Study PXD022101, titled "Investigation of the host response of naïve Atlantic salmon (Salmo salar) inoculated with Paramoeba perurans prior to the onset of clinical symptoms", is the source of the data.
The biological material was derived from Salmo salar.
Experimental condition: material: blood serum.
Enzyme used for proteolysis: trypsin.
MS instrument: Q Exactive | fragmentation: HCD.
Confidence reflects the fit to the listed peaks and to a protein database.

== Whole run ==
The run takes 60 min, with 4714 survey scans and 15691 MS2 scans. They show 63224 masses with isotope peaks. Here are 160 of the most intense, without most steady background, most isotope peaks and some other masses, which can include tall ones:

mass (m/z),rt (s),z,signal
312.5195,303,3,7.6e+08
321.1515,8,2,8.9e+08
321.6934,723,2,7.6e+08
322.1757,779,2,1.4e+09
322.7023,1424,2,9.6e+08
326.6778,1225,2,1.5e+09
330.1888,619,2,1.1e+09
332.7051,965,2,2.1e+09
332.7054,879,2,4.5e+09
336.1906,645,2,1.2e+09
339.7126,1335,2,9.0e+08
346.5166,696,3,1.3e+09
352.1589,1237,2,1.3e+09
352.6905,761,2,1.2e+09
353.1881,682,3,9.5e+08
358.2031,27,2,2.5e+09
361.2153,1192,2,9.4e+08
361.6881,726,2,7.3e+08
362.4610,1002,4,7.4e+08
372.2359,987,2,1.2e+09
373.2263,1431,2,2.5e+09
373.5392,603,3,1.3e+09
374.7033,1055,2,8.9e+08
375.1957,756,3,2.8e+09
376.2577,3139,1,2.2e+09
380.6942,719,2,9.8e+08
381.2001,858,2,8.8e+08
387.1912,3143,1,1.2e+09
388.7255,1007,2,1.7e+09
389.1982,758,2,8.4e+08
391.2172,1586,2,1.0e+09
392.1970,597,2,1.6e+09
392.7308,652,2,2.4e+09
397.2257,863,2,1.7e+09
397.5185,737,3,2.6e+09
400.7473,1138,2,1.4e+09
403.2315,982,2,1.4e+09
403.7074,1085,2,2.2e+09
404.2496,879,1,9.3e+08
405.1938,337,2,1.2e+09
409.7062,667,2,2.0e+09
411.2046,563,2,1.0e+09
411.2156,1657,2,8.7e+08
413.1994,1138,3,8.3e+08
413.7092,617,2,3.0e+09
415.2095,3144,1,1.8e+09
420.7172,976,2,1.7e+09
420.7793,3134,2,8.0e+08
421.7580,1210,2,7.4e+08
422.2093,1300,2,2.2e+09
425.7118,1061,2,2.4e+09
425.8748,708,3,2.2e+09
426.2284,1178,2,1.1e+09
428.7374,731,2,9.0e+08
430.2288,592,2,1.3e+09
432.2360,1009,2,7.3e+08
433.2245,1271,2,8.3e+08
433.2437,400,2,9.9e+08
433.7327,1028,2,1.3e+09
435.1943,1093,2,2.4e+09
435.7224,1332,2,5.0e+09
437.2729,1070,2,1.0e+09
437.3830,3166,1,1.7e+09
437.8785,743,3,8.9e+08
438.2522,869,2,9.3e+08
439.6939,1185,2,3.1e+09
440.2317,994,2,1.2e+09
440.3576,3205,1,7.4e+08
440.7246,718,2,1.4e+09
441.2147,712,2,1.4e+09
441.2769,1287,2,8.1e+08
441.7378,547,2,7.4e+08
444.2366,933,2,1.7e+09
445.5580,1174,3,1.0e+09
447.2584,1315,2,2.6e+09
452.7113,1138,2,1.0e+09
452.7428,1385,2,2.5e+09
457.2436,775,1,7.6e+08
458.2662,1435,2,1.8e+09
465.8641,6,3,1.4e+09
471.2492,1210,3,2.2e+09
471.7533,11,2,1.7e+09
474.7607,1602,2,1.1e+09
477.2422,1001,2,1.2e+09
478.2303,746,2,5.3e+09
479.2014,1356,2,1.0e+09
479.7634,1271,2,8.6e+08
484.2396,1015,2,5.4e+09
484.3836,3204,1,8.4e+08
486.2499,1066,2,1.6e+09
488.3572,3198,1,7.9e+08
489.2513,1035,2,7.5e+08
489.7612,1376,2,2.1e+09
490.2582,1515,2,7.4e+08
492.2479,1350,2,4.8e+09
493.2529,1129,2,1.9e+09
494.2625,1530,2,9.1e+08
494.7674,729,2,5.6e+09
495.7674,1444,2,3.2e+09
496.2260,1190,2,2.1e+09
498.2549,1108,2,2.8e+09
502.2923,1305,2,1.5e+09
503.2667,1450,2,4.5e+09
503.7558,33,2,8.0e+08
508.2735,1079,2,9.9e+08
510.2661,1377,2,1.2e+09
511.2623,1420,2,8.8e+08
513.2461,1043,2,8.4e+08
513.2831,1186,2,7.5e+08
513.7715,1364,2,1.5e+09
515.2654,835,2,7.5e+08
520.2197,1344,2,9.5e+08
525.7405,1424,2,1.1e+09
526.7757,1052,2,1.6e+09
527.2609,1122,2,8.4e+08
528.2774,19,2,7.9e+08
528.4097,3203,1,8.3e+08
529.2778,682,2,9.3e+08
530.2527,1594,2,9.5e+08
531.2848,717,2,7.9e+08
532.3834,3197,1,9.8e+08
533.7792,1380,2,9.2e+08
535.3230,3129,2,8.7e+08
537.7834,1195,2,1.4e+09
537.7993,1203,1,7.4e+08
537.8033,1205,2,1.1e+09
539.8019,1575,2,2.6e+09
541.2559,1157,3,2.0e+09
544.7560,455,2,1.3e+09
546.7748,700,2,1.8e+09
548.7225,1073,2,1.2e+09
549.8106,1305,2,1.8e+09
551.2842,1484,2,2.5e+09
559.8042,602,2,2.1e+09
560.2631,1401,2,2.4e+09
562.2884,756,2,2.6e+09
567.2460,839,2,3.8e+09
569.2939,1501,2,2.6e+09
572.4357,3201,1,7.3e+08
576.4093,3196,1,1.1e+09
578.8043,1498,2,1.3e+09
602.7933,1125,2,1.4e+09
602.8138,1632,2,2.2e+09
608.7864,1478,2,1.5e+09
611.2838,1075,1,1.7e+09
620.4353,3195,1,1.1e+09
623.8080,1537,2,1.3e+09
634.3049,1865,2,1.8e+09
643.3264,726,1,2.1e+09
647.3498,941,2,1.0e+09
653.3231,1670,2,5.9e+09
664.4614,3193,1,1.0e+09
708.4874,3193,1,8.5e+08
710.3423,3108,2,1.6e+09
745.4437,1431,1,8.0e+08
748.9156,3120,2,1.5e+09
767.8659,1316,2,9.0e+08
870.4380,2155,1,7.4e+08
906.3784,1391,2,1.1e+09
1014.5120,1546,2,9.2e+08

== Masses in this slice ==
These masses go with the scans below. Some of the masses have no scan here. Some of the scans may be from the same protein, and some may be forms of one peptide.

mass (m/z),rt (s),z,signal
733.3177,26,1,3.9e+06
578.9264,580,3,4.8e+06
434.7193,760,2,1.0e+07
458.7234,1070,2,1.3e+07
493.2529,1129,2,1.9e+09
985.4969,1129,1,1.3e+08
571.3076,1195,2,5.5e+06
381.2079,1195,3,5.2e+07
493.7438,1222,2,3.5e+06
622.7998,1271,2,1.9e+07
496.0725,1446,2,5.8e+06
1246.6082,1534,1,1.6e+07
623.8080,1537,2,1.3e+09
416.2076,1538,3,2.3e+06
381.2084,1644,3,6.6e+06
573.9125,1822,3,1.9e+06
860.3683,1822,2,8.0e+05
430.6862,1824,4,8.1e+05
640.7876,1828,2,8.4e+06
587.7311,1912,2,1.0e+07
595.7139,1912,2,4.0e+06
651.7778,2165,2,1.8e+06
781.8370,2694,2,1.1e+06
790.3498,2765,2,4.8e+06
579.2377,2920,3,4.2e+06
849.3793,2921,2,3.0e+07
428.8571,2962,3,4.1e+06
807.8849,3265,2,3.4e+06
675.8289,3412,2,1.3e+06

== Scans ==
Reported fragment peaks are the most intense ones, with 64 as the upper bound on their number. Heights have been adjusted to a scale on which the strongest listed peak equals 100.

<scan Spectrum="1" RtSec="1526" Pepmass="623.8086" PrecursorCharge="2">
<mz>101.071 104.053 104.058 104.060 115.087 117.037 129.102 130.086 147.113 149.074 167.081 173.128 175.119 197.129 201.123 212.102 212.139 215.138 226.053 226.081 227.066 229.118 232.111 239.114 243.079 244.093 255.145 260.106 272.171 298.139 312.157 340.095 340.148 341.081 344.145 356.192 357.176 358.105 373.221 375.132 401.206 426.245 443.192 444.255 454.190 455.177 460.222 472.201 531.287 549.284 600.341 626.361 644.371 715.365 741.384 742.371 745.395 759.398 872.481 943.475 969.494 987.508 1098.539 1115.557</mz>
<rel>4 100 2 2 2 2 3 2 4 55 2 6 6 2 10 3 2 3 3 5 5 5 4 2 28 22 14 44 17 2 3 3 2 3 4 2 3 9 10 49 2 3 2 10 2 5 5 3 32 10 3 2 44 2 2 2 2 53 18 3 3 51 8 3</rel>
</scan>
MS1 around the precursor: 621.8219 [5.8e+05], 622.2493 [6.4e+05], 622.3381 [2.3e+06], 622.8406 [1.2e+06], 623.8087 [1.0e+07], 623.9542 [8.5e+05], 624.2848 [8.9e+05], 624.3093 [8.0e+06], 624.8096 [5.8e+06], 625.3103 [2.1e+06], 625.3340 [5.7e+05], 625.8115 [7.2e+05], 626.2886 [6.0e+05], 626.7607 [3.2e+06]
Fragment assignments: 175.12: y1 +R; 272.17: y2 +P; 373.22: y3 +T; 444.26: y4 +A; 531.29: y5 +S; 644.37: y6 +L; 759.40: y7 +D; 872.48: y8 +I; 987.51: y9 +D; 1115.56: y10 +Q; 260.11: b2 +MQ; 375.13: b3 +D; 255.15: y2-NH3; 356.19: y3-NH3; 426.25: y4-H2O; 626.36: y6-H2O; 741.38: y7-H2O; 742.37: y7-NH3; 969.49: y9-H2O; 1098.54: y10-NH3; 549.28: y10-H2O^2+; 243.08: b2-NH3; 358.11: b3-NH3; 232.11: a2; 173.13: internal LS-CO; 201.12: internal LS; 229.12: internal DI; 244.09: internal QD; 344.15: internal DID; 357.18: internal QDI; 472.20: internal QDID; 101.07: Imm-Q; 104.05: Imm-M
Proposed peptides:
1. MQDIDLSATPR (prob. 0.99)

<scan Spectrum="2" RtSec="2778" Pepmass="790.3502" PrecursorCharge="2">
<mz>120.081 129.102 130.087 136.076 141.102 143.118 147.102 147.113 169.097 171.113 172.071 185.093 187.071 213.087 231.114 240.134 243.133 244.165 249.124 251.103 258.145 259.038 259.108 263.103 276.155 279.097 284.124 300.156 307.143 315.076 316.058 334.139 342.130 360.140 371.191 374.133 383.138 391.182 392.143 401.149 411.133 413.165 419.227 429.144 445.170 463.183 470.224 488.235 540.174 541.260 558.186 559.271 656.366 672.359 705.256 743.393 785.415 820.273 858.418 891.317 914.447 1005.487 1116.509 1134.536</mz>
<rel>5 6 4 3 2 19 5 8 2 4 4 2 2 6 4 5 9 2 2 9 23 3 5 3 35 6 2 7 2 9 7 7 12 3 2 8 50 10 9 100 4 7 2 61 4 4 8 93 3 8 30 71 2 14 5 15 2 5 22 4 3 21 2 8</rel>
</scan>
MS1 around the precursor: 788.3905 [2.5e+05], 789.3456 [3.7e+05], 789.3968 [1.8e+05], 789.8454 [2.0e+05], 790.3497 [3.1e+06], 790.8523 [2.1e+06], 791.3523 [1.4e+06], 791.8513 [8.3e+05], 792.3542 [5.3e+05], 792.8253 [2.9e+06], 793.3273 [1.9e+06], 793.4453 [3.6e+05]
Fragment assignments: 147.11: y1 +K; 276.16: y2 +E; 391.18: y3 +D; 488.24: y4 +P; 559.27: y5 +A; 672.36: y6 +I; 743.39: y7 +A; 858.42: y8 +D; 1005.49: y9 +F; 1134.54: y10 +E; 129.10: y1-H2O; 130.09: y1-NH3; 258.15: y2-H2O; 470.22: y4-H2O; 541.26: y5-H2O; 315.08: b3-H2O; 141.10: internal AP-CO; 143.12: internal GI-CO; 169.10: internal AP; 171.11: internal GI; 185.09: internal PD-CO; 187.07: internal DA; 213.09: internal PD; 243.13: internal IE; 263.10: internal FD; 284.12: internal APD; 300.16: internal GIE; 334.14: internal FDA; 342.13: internal PDE; 371.19: internal DAIA; 374.13: internal EFD-H2O; 392.14: internal EFD; 413.17: internal APDE; 463.18: internal EFDA; 120.08: Imm-F
Proposed peptides:
1. C[+57.0215]DGIEFDAIAPDEK (prob. 0.99)

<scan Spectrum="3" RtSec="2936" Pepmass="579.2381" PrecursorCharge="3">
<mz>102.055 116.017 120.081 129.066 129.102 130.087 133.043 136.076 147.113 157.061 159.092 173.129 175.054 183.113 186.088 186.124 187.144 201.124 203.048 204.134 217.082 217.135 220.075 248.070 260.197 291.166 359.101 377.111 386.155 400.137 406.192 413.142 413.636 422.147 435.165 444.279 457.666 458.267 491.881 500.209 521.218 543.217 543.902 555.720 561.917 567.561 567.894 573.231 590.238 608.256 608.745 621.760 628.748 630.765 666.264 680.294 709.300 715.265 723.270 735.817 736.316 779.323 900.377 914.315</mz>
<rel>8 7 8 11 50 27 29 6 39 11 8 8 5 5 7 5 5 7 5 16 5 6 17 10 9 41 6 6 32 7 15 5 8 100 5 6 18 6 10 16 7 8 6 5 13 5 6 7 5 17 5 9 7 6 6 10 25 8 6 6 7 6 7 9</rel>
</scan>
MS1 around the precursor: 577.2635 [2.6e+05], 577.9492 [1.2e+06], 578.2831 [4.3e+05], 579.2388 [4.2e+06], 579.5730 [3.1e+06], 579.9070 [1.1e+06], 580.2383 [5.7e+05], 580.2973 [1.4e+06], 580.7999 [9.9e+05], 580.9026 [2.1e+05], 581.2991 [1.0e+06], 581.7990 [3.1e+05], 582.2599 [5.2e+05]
Fragment assignments: 147.11: y1 +K; 204.13: y2 +G; 291.17: y3 +S; 406.19: y4 +D; 521.22: y5 +D; 608.26: y6 +S; 709.30: y7 +T; 630.77: y12^2+; 680.29: y13^2+ +V; 248.07: b2 +C[+57.0215]S; 377.11: b3 +E; 914.32: b8; 129.10: y1-H2O; 130.09: y1-NH3; 186.12: y2-H2O; 590.24: y6-H2O; 621.76: y12-H2O^2+; 735.82: y14-H2O^2+; 736.32: y14-NH3^2+; 779.32: y15-H2O^2+; 359.10: b3-H2O; 133.04: a1; 220.08: a2; 573.23: p-H2O^3+; 173.13: internal VT-CO; 183.11: internal VT-H2O; 201.12: internal VT; 217.08: internal SE; 102.06: Imm-E
Proposed peptides:
1. C[+57.0215]SEVTLDAITSDDSGK and a calcium ion in place of two protons (+37.947 Da), position not fixed by the fragments (prob. 0.90)

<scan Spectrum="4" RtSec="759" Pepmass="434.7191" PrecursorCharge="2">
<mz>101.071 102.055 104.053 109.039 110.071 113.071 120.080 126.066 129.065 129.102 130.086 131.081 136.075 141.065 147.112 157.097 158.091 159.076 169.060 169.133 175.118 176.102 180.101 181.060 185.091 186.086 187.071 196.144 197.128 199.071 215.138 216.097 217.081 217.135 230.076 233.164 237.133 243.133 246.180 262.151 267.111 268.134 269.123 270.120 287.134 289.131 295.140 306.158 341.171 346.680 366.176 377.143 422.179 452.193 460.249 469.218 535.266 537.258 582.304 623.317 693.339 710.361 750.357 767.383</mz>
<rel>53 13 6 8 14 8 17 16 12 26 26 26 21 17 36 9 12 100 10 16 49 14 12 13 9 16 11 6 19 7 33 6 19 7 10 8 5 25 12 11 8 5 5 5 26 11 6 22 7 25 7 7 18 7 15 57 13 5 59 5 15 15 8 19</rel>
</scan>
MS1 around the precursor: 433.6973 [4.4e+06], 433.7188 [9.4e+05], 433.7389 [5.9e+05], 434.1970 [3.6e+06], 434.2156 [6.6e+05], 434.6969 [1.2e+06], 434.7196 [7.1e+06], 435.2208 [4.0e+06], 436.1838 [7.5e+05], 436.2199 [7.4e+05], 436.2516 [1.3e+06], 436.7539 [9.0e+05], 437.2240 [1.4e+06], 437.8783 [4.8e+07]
Fragment assignments: 175.12: y1 +R; 306.16: y2 +M; 469.22: y3 +Y; 582.30: y4 +I; 710.36: y5 +Q; 767.38: y6 +G; 159.08: b2 +TG; 287.13: b3 +Q; 158.09: y1-NH3; 289.13: y2-NH3; 452.19: y3-NH3; 693.34: y5-NH3; 750.36: y6-NH3; 141.07: b2-H2O; 269.12: b3-H2O; 131.08: a2; 186.09: internal GQ; 101.07: Imm-Q; 104.05: Imm-M; 136.08: Imm-Y
Proposed peptides:
1. TGQIYMR (prob. 0.99)

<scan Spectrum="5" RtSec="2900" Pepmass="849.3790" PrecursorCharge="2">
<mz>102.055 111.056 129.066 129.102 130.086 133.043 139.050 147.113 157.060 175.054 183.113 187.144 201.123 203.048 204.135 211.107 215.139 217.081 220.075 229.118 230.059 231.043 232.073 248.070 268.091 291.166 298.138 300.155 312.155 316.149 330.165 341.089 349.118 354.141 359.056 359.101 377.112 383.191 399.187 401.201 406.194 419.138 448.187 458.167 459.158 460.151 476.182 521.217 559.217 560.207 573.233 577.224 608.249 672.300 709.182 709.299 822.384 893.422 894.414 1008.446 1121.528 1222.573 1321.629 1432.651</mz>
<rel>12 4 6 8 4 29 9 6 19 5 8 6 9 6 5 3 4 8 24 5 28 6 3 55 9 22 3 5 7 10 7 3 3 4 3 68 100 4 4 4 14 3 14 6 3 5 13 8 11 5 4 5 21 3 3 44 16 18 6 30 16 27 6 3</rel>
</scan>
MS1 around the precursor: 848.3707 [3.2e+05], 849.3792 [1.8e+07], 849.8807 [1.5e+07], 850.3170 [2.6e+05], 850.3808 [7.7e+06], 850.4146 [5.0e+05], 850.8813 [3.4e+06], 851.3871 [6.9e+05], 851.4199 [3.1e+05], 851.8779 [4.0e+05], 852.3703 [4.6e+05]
Relative to scan 3, this peptide measures about 37.95 Da lighter. Shared peaks include that scan's b3, y1, y2, y3, y4, y5, y6 and y7.
Fragment assignments: 147.11: y1 +K; 204.14: y2 +G; 291.17: y3 +S; 406.19: y4 +D; 521.22: y5 +D; 608.25: y6 +S; 709.30: y7 +T; 822.38: y8 +I; 893.42: y9 +A; 1008.45: y10 +D; 1121.53: y11 +L; 1222.57: y12 +T; 1321.63: y13 +V; 248.07: b2 +C[+57.0215]S; 377.11: b3 +E; 476.18: b4 +V; 577.22: b5 +T; 129.10: y1-H2O; 130.09: y1-NH3; 230.06: b2-H2O; 359.10: b3-H2O; 458.17: b4-H2O; 559.22: b5-H2O; 672.30: b6-H2O; 133.04: a1; 220.08: a2; 349.12: a3; 448.19: a4; 183.11: internal VT-H2O; 187.14: internal TL-CO; 201.12: internal VT; 211.11: internal EV-H2O; 215.14: internal TL; 217.08: internal SE; 229.12: internal EV; 298.14: internal SEV-H2O; 300.16: internal LDA; 312.16: internal EVT-H2O; 316.15: internal SEV; 330.17: internal EVT; 401.20: internal TLDA; 419.14: internal TSDD; 102.06: Imm-E
Proposed peptides:
1. C[+57.0215]SEVTLDAITSDDSGK (prob. 0.99)

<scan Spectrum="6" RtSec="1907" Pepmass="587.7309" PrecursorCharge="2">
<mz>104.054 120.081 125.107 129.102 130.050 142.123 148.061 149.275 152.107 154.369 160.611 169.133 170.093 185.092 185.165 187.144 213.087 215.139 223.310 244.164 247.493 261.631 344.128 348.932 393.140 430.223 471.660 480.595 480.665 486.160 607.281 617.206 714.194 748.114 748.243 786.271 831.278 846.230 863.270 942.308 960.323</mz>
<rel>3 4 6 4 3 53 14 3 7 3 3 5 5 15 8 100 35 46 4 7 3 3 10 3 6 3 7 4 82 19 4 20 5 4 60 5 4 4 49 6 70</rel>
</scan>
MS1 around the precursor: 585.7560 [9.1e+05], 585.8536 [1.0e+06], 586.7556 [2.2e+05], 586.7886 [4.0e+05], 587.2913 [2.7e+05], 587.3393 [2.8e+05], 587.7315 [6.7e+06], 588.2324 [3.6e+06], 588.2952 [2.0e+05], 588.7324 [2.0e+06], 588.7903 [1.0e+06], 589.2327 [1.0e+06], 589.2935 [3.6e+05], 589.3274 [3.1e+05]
Fragment assignments: 486.16: y4; 617.21: y5 +M; 748.24: y6 +M; 863.27: y7 +D; 960.32: y8 +P; 215.14: b2 +IT; 942.31: y8-H2O; 187.14: a2; 185.09: internal PD-CO; 213.09: internal PD; 344.13: internal PDM; 104.05: Imm-M
Proposed peptides:
1. ITPDMMGC[+57.0215]VE + a sodium ion in place of a proton (+21.982 Da) (site open) (prob. 0.90)

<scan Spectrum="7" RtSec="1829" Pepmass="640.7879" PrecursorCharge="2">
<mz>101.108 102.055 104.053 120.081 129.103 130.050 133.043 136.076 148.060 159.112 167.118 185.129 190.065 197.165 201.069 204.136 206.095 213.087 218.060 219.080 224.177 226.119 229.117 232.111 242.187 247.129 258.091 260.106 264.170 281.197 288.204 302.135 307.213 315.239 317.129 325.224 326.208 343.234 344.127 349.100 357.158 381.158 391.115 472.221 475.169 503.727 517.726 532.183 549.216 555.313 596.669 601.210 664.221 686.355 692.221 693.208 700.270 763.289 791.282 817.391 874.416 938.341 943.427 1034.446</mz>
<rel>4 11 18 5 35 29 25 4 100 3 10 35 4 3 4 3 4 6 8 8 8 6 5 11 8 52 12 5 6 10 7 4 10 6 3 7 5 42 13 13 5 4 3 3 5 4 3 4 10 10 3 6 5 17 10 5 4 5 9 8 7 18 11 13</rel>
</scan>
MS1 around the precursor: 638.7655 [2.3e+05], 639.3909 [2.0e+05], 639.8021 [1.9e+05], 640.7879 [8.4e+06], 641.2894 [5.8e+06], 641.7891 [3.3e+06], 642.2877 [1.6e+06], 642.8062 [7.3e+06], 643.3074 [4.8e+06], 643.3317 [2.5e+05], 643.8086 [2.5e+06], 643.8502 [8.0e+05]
Fragment assignments: 148.06: y1 +E; 247.13: y2 +V; 938.34: y8; 242.19: b2 +KI; 343.23: b3 +T; 555.31: b5 +PD; 686.36: b6 +M; 817.39: b7 +M; 874.42: b8 +G; 1034.45: b9 +C[+57.0215]; 517.73: b9^2+; 130.05: y1-H2O; 229.12: y2-H2O; 224.18: b2-H2O; 325.22: b3-H2O; 326.21: b3-NH3; 101.11: a1; 315.24: a3; 190.07: internal GC[+57.0215]-CO; 213.09: internal PD; 218.06: internal GC[+57.0215]; 232.11: internal C[+57.0215]V-CO; 260.11: internal C[+57.0215]V; 317.13: internal GC[+57.0215]V; 344.13: internal PDM; 349.10: internal MGC[+57.0215]; 475.17: internal PDMM; 692.22: internal PDMMGC[+57.0215]; 102.06: Imm-E; 104.05: Imm-M; 133.04: Imm-C(cam)
Proposed peptides:
1. KITPDMMGC[+57.0215]VE (prob. 0.99)

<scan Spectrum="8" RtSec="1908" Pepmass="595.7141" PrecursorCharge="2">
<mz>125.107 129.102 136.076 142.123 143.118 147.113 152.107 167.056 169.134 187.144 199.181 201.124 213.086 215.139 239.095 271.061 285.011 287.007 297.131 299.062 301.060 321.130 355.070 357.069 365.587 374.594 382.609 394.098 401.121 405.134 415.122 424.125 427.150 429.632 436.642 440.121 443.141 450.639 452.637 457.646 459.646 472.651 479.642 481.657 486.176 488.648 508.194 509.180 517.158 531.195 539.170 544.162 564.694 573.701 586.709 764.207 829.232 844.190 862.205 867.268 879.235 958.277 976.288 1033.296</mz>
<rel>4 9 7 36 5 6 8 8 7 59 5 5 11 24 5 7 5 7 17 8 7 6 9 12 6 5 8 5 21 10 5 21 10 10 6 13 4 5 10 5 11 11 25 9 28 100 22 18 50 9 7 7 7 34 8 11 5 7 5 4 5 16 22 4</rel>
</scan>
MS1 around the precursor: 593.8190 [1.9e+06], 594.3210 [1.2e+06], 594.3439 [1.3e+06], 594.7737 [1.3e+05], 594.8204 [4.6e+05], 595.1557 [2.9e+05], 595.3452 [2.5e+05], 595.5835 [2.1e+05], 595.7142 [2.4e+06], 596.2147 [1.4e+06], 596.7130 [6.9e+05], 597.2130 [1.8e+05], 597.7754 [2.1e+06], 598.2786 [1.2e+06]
Fragment assignments: 764.21: y6; 879.24: y7 +D; 976.29: y8 +P; 215.14: b2 +IT; 958.28: y8-H2O; 187.14: a2; 586.71: p-H2O^2+
Proposed peptides:
1. ITPDMMGC[+57.0215]VE plus a calcium ion in place of two protons (+37.947 Da), site not determined (prob. 0.40)

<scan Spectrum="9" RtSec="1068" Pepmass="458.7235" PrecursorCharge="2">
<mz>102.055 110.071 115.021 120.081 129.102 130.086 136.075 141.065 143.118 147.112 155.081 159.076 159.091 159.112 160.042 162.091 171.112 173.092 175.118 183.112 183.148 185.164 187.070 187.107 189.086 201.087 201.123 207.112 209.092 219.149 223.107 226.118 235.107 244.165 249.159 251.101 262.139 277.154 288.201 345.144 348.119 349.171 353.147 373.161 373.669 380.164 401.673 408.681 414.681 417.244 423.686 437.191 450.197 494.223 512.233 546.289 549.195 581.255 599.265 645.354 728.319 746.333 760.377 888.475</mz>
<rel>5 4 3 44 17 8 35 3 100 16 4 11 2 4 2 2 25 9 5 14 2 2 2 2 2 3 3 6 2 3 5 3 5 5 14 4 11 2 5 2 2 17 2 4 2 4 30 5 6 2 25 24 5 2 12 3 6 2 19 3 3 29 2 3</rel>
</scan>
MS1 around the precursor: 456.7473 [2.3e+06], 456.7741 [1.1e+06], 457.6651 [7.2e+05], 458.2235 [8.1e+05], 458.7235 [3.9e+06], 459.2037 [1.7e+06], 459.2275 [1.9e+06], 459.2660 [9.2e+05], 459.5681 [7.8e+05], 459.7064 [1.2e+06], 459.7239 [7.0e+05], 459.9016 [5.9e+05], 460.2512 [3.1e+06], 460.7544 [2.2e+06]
Fragment assignments: 147.11: y1 +K; 262.14: y2 +D; 349.17: y3 +S; 512.23: y4 +Y; 599.27: y5 +S; 746.33: y6 +F; 373.67: y6^2+; 171.11: b2 +AV; 129.10: y1-H2O; 130.09: y1-NH3; 494.22: y4-H2O; 581.26: y5-H2O; 728.32: y6-H2O; 143.12: a2; 207.11: internal FS-CO; 223.11: internal SY-CO; 235.11: internal FS; 251.10: internal SY; 120.08: Imm-F; 136.08: Imm-Y
Proposed peptides:
1. AVFSYSDK (prob. 0.99)

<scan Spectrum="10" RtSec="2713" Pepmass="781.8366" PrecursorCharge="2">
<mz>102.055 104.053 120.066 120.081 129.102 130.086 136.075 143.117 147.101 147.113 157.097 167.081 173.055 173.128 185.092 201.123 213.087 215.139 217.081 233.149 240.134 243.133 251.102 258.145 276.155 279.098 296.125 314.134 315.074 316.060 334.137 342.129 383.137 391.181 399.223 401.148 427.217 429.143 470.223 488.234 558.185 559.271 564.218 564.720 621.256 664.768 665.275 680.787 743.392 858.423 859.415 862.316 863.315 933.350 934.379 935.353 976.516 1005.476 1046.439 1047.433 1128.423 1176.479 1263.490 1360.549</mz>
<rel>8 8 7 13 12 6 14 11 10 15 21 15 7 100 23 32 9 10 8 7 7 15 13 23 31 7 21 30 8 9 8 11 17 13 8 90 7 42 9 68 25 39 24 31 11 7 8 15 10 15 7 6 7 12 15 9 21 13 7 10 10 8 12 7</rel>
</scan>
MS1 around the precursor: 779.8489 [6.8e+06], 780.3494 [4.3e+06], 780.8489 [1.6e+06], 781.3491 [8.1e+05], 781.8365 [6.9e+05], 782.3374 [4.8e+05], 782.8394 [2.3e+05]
Against scan 2, this peptide measures about 17.03 Da lighter. Recurring here: scan 2's y1, y2, y3, y4, y5, y7, y8 and y9.
Fragment assignments: 147.11: y1 +K; 276.16: y2 +E; 391.18: y3 +D; 488.23: y4 +P; 559.27: y5 +A; 743.39: y7 +AI; 858.42: y8 +D; 1005.48: y9 +F; 316.06: b3 +C[+39.9949]DG; 429.14: b4 +I; 558.19: b5 +E; 129.10: y1-H2O; 130.09: y1-NH3; 258.15: y2-H2O; 470.22: y4-H2O; 401.15: a4; 334.14: internal FDA; 342.13: internal PDE; 102.06: Imm-E; 120.08: Imm-F
Proposed peptides:
1. C[+39.9949]DGIEFDAIAPDEK (prob. 0.70)

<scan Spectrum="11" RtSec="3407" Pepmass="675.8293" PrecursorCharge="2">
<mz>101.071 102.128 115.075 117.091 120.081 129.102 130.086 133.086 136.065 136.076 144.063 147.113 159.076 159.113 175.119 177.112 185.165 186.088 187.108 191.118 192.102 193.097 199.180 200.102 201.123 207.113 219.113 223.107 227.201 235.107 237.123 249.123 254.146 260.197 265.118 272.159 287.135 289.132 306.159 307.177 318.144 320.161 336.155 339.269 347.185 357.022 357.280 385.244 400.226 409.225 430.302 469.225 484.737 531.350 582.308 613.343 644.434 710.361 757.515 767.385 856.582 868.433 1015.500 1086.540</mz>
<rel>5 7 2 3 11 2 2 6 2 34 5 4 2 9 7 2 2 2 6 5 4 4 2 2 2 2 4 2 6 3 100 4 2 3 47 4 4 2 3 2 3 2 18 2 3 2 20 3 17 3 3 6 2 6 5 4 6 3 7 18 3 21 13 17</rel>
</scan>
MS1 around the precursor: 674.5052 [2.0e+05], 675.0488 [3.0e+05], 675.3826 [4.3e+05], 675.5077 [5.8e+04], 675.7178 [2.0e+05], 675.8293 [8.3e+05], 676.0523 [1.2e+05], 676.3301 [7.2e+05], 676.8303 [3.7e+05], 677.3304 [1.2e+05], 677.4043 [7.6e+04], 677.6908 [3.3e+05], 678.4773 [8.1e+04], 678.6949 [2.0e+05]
Against scan 4, this peptide measures about 482.22 Da heavier. Recurring here: scan 4's y1, y2, y3, y4, y5 and y6.
Fragment assignments: 175.12: y1 +R; 306.16: y2 +M; 469.23: y3 +Y; 582.31: y4 +I; 710.36: y5 +Q; 767.39: y6 +G; 868.43: y7 +T; 1015.50: y8 +F; 1086.54: y9 +A; 265.12: b2 +TY; 336.16: b3 +A; 289.13: y2-NH3; 318.14: b3-H2O; 237.12: a2; 159.08: internal TG; 186.09: internal GQ; 191.12: internal AF-CO; 207.11: internal YA-CO; 219.11: internal AF; 235.11: internal YA; 249.12: internal FT; 287.14: internal TGQ; 320.16: internal AFT; 101.07: Imm-Q; 120.08: Imm-F; 136.08: Imm-Y
Proposed peptides:
1. TYAFTGQIYMR (prob. 0.99)

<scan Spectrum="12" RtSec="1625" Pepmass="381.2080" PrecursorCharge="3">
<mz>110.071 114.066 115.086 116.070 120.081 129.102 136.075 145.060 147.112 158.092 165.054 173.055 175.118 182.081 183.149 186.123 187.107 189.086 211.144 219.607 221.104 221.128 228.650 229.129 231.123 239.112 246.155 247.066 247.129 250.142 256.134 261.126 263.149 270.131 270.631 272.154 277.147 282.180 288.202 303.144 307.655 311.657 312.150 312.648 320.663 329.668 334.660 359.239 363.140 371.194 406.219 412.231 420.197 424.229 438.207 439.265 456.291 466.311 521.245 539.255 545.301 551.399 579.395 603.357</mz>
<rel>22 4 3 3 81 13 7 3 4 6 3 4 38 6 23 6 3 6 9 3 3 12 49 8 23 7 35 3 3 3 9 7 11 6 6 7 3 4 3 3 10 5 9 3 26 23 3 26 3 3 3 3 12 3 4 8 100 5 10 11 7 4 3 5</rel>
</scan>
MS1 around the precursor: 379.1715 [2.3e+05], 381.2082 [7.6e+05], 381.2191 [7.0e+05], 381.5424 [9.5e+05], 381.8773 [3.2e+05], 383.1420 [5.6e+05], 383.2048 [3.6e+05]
Fragment assignments: 175.12: y1 +R; 246.16: y2 +A; 359.24: y3 +I; 456.29: y4 +P; 228.65: y4^2+; 603.36: y5 +F; 173.06: b2 +DG; 438.21: b4 +KH; 219.61: b4^2+; 539.26: b5 +T; 270.13: b5^2+; 158.09: y1-NH3; 229.13: y2-NH3; 439.27: y4-NH3; 412.23: y7-H2O^2+; 420.20: b4-H2O; 521.25: b5-H2O; 261.13: b5-H2O^2+; 334.66: b6-H2O^2+; 145.06: a2; 183.15: internal PI-CO; 186.12: internal GK; 211.14: internal PI; 221.10: internal HT-H2O; 239.11: internal HT; 282.18: internal PIA; 424.23: internal GKHT; 110.07: Imm-H; 120.08: Imm-F
Proposed peptides:
1. DGKHTFPIAR (prob. 0.99)

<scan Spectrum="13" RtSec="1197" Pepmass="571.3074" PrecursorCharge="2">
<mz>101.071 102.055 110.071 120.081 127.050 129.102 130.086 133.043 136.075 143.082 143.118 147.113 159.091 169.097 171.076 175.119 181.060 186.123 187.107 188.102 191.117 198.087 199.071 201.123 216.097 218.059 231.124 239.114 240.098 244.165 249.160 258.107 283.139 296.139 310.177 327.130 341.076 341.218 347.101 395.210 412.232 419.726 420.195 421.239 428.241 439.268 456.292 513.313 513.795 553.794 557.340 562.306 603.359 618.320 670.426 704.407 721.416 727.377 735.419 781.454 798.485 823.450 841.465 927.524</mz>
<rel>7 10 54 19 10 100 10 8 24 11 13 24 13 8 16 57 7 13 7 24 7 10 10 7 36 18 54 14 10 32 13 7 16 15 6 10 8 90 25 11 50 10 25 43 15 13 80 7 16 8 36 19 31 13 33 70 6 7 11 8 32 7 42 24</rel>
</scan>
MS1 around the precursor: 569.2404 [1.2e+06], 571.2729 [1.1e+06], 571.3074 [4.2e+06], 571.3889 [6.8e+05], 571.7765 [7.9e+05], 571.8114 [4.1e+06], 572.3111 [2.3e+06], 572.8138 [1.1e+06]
Same neutral mass as scan 12, at another charge, but 7 min earlier. Shared peaks include that scan's y1, y4 and y5.
Fragment assignments: 175.12: y1 +R; 456.29: y4 +PIA; 603.36: y5 +F; 704.41: y6 +T; 841.47: y7 +H; 421.24: y7^2+; 513.80: y9^2+ +GK; 439.27: y4-NH3; 823.45: y7-H2O; 412.23: y7-H2O^2+; 283.14: b3-H2O; 420.20: b4-H2O; 562.31: p-H2O^2+; 110.07: Imm-H; 120.08: Imm-F
Proposed peptides:
1. DGKHTFPIAR (prob. 0.99)
Likely co-fragmented peptide: NTEQLTPAIR/2 at m/z 571.81, with 216.10: b2; 557.34: y5; 670.43: y6; 798.49: y7; 927.52: y8

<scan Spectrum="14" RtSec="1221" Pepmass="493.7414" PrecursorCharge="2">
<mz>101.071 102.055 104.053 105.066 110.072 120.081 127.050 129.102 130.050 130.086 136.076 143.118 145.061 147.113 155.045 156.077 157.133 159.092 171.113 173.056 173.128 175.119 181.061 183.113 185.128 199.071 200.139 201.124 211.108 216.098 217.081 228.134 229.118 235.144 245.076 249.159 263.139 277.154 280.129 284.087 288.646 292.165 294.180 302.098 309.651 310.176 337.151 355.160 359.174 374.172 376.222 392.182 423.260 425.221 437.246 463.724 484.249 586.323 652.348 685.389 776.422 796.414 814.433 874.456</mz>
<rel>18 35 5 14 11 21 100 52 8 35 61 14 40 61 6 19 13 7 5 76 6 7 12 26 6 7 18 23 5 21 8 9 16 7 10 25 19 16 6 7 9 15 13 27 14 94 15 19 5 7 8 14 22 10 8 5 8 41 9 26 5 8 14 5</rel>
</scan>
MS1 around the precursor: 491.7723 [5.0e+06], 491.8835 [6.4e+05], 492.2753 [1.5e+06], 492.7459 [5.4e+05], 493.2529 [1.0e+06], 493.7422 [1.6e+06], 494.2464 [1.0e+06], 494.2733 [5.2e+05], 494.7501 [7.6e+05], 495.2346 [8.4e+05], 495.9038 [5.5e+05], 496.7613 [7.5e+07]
Fragment assignments: 147.11: y1 +K; 310.18: y2 +Y; 423.26: y3 +I; 586.32: y4 +Y; 685.39: y5 +V; 814.43: y6 +Q[+0.9840]; 173.06: b2 +GD; 302.10: b3 +Q[+0.9840]; 129.10: y1-H2O; 130.09: y1-NH3; 292.17: y2-H2O; 155.05: b2-H2O; 284.09: b3-H2O; 145.06: a2; 201.12: internal Q[+0.9840]V-CO; 217.08: internal DQ[+0.9840]-CO; 229.12: internal Q[+0.9840]V; 235.14: internal VY-CO; 245.08: internal DQ[+0.9840]; 249.16: internal YI-CO; 263.14: internal VY; 277.15: internal YI; 376.22: internal VYI; 392.18: internal Q[+0.9840]VY; 136.08: Imm-Y
Proposed peptides:
1. GDQ[+0.9840]VYIYK (prob. 0.90)

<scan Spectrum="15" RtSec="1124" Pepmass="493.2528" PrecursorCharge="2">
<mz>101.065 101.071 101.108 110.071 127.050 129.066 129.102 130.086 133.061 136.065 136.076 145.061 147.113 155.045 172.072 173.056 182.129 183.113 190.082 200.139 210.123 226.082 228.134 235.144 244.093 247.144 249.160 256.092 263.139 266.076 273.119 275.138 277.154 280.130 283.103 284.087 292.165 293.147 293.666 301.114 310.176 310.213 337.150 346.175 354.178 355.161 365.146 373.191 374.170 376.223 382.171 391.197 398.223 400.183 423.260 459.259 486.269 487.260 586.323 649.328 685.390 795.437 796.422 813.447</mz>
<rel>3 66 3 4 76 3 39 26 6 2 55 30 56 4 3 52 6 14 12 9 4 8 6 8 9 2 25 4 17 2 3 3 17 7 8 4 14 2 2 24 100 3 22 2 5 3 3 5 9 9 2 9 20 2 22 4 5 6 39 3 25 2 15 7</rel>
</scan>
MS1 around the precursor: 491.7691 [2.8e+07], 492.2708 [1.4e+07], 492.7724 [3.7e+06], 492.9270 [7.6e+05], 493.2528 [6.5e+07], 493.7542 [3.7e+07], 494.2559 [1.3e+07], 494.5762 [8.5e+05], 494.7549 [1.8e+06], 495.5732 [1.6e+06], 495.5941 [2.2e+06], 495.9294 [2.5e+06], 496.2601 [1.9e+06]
Relative to scan 14, the neutral mass is about 0.98 Da lighter. Recurring here: scan 14's b2, y1, y2, y3, y4 and y5. Moved by the same mass: scan 14's b3 to 301.11, y6 to 813.45.
Fragment assignments: 147.11: y1 +K; 310.18: y2 +Y; 423.26: y3 +I; 586.32: y4 +Y; 293.67: y4^2+; 685.39: y5 +V; 813.45: y6 +Q; 173.06: b2 +GD; 301.11: b3 +Q; 400.18: b4 +V; 129.10: y1-H2O; 130.09: y1-NH3; 292.17: y2-H2O; 293.15: y2-NH3; 796.42: y6-NH3; 155.05: b2-H2O; 283.10: b3-H2O; 284.09: b3-NH3; 382.17: b4-H2O; 145.06: a2; 273.12: a3; 200.14: internal QV-CO; 228.13: internal QV; 235.14: internal VY-CO; 244.09: internal DQ; 249.16: internal YI-CO; 263.14: internal VY; 277.15: internal YI; 376.22: internal VYI; 391.20: internal QVY; 101.07: Imm-Q; 101.11: Imm-K; 136.08: Imm-Y
Proposed peptides:
1. GDQVYIYK (prob. 0.99)

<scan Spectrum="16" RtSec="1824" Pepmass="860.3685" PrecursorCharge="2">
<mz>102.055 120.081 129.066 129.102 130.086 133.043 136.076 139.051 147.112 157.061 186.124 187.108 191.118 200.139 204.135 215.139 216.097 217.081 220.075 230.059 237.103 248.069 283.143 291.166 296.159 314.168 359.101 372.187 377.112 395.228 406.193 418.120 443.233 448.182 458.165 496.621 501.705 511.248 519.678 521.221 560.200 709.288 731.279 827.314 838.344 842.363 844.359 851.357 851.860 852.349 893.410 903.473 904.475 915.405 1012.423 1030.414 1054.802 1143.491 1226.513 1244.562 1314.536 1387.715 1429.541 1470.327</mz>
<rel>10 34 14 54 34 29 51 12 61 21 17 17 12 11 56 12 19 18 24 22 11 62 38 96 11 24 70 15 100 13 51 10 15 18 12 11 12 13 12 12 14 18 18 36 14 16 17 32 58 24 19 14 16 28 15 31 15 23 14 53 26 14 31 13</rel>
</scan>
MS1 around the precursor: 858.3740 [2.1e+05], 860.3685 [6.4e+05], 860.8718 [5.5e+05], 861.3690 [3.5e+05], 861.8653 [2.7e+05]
Against scan 5, this peptide measures about 21.98 Da heavier. Recurring here: that scan's b3, y1, y2, y3, y4, y5, y7 and y9. Moved by the same mass: that scan's y10 to 1030.41, y12 to 1244.56.
Fragment assignments: 147.11: y1 +K; 204.14: y2 +G; 291.17: y3 +S; 406.19: y4 +D; 521.22: y5 +D; 709.29: y7 +TS; 893.41: y9 +AI; 1030.41: y10 +D[+21.9819]; 1244.56: y12 +TL; 248.07: b2 +C[+57.0215]S; 377.11: b3 +E; 827.31: b7; 1314.54: b12; 129.10: y1-H2O; 130.09: y1-NH3; 186.12: y2-H2O; 187.11: y2-NH3; 1012.42: y10-H2O; 230.06: b2-H2O; 359.10: b3-H2O; 458.17: b4-H2O; 133.04: a1; 220.08: a2; 851.36: p-H2O^2+; 851.86: p-NH3^2+; 215.14: internal TL; 217.08: internal SE; 102.06: Imm-E
Proposed peptides:
1. C[+57.0215]SEVTLDAITSDDSGK, carrying a sodium ion in place of a proton (+21.982 Da) at an undetermined site (prob. 0.90)

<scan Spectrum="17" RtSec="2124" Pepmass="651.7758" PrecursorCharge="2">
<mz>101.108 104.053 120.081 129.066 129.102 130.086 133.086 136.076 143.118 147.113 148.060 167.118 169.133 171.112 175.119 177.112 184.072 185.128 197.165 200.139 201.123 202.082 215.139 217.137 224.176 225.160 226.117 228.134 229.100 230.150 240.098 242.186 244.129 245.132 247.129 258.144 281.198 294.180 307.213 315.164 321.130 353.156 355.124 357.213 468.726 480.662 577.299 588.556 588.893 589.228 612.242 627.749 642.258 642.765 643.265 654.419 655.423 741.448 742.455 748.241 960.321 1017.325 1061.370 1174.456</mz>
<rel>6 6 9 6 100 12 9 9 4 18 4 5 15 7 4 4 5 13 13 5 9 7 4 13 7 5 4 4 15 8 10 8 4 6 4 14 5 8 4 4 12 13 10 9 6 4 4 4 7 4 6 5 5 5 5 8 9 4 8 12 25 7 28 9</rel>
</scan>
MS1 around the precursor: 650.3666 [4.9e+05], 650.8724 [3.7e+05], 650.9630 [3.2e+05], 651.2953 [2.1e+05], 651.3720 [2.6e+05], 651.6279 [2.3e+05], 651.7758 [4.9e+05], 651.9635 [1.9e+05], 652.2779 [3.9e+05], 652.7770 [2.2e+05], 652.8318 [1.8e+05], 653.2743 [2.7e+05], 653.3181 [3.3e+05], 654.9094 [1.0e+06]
Against scan 7, the neutral mass is about 21.98 Da heavier. Recurring here: that scan's b2, y1 and y2. Shifted by that mass: that scan's b5 to 577.30, y8 to 960.32.
Fragment assignments: 148.06: y1 +E; 247.13: y2 +V; 960.32: y8; 1061.37: y9 +T; 1174.46: y10 +I; 242.19: b2 +KI; 577.30: b5 +TPD[+21.9819]; 224.18: b2-H2O; 225.16: b2-NH3; 101.11: a1; 642.77: p-H2O^2+; 643.27: p-NH3^2+; 104.05: Imm-M
Proposed peptides:
1. KITPDMMGC[+57.0215]VE with a sodium ion in place of a proton (+21.982 Da) (unlocalised) (prob. 0.90)

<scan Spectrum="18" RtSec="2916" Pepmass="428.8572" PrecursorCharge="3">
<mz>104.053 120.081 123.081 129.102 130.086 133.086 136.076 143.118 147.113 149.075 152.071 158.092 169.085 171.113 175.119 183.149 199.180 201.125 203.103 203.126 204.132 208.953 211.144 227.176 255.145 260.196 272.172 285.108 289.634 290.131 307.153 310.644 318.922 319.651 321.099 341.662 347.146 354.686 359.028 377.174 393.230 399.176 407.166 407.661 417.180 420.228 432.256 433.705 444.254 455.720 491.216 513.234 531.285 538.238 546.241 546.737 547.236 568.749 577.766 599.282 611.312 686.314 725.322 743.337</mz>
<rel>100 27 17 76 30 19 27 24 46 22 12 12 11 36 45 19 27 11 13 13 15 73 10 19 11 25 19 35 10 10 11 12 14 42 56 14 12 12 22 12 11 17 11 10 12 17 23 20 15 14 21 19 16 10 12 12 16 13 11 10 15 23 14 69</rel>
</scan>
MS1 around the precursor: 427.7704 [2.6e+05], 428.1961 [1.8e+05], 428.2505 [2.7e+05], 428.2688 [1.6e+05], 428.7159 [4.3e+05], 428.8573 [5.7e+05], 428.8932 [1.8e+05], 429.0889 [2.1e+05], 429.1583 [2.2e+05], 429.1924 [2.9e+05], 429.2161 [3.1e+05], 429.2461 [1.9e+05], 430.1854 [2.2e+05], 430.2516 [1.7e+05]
Against scan 1, this peptide measures about 37.95 Da heavier. Shared peaks include scan 1's y1, y2, y4 and y5.
Fragment assignments: 175.12: y1 +R; 272.17: y2 +P; 444.25: y4 +AT; 531.29: y5 +S; 399.18: y7^2+ +D[+37.9469]L; 455.72: y8^2+ +I; 513.23: y9^2+ +D; 158.09: y1-NH3; 255.15: y2-NH3; 568.75: y10-NH3^2+; 104.05: Imm-M
Proposed peptides:
1. MQDIDLSATPR, carrying a calcium ion in place of two protons (+37.947 Da) at an undetermined site (prob. 0.90)

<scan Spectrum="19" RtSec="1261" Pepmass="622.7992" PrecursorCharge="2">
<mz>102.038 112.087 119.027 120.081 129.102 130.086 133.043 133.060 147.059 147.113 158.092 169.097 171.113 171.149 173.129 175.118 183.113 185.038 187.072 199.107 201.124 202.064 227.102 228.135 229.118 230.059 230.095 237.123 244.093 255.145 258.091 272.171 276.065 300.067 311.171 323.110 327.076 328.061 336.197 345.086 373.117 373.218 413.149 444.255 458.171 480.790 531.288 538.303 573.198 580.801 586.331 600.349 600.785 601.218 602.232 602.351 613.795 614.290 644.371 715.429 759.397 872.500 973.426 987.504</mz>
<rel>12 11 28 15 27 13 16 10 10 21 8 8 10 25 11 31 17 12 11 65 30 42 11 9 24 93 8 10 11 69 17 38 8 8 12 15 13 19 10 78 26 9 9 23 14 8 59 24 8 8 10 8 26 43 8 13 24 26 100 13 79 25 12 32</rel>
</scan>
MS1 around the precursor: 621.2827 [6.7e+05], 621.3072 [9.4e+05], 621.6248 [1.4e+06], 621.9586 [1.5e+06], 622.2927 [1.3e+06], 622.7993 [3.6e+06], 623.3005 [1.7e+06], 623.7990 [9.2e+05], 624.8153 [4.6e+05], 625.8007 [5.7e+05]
Fragment assignments: nothing assigned
Proposed peptides: not identified

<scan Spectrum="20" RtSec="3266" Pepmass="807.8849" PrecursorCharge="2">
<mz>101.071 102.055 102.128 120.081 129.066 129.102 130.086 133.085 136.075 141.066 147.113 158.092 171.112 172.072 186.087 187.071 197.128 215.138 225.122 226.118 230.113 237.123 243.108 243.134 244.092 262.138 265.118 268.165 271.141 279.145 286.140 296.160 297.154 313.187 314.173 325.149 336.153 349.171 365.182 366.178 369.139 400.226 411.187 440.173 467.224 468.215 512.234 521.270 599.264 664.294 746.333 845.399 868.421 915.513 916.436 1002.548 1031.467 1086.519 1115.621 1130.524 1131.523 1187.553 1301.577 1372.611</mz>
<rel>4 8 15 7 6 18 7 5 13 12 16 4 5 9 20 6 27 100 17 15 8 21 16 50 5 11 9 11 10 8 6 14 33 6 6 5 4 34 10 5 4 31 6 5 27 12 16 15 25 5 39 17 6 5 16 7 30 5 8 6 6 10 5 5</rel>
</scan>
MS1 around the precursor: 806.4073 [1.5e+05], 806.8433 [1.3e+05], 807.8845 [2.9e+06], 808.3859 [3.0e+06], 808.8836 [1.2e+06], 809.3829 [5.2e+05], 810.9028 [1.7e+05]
Compared with scan 9, this peptide measures about 698.32 Da heavier. Shared peaks include that scan's y1, y2, y3, y4, y5 and y6.
Fragment assignments: 147.11: y1 +K; 262.14: y2 +D; 349.17: y3 +S; 512.23: y4 +Y; 599.26: y5 +S; 746.33: y6 +F; 845.40: y7 +V; 916.44: y8 +A; 1031.47: y9 +D; 1130.52: y10 +V; 1187.55: y11 +G; 243.13: b2 +EL; 314.17: b3 +A; 129.10: y1-H2O; 130.09: y1-NH3; 225.12: b2-H2O; 296.16: b3-H2O; 411.19: b4-NH3; 467.22: b5-H2O; 1086.52: b11-NH3; 102.06: a1; 215.14: a2; 158.09: internal AN-CO; 171.11: internal AV; 172.07: internal NG; 186.09: internal AN; 187.07: internal DA; 243.11: internal ANG; 271.14: internal NGV; 286.14: internal VDA; 120.08: Imm-F; 136.08: Imm-Y; 1131.52: y10 13C
Proposed peptides:
1. ELANGVDAVFSYSDK (prob. 0.99)

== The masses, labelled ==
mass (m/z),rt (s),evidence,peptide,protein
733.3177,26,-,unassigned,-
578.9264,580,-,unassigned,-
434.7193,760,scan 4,TGQIYMR,hpxb
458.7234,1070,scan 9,AVFSYSDK,hpxb
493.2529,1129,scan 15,GDQVYIYK,hpxb
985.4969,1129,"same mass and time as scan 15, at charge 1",GDQVYIYK,hpxb
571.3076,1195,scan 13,DGKHTFPIAR,hpxb
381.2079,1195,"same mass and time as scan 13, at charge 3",DGKHTFPIAR,hpxb
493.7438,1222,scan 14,GDQ[+0.9840]VYIYK,hpxb
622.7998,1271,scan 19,unassigned,-
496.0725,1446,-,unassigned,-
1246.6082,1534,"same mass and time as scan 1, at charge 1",MQDIDLSATPR,hpxb
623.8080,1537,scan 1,MQDIDLSATPR,hpxb
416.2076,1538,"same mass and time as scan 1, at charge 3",MQDIDLSATPR,hpxb
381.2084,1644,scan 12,DGKHTFPIAR,hpxb
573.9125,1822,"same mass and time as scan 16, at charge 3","C[+57.0215]SEVTLDAITSDDSGK, carrying a sodium ion in place of a proton (+21.982 Da) at an undetermined site",hpxb
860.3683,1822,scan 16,"C[+57.0215]SEVTLDAITSDDSGK, carrying a sodium ion in place of a proton (+21.982 Da) at an undetermined site",hpxb
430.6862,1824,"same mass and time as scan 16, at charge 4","C[+57.0215]SEVTLDAITSDDSGK plus a sodium ion in place of a proton (+21.982 Da), site not determined",hpxb
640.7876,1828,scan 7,KITPDMMGC[+57.0215]VE,hpxb
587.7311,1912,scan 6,ITPDMMGC[+57.0215]VE with a sodium ion in place of a proton (+21.982 Da) (unlocalised),hpxb
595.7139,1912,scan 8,ITPDMMGC[+57.0215]VE with a calcium ion in place of two protons (+37.947 Da); the site is not settled (only a guess),"hpxb, if the peptide is right"
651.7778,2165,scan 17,KITPDMMGC[+57.0215]VE with a sodium ion in place of a proton (+21.982 Da); the site is not settled,hpxb
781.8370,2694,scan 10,C[+39.9949]DGIEFDAIAPDEK (uncertain),"hpxb, if the peptide is right"
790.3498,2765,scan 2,C[+57.0215]DGIEFDAIAPDEK,hpxb
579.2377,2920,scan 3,"C[+57.0215]SEVTLDAITSDDSGK plus a calcium ion in place of two protons (+37.947 Da), site not determined",hpxb
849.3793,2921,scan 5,C[+57.0215]SEVTLDAITSDDSGK,hpxb
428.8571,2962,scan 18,"MQDIDLSATPR plus a calcium ion in place of two protons (+37.947 Da), site not determined",hpxb
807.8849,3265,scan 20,ELANGVDAVFSYSDK,hpxb
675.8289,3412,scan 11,TYAFTGQIYMR,hpxb

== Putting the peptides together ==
- Scans 1, 2, 3, 4, 5, 6, 7, 9, 11, 12, 13, 14, 15, 16, 17, 18 and 20: 11 peptides of Hemopexin (hpxb, A0A1S3MVQ2). These scans cover residues 48-61, 252-278, 284-293, 297-311, 317-324, 369-379 and 430-440 of its 440 residues. Scans 8 and 10 may belong here too.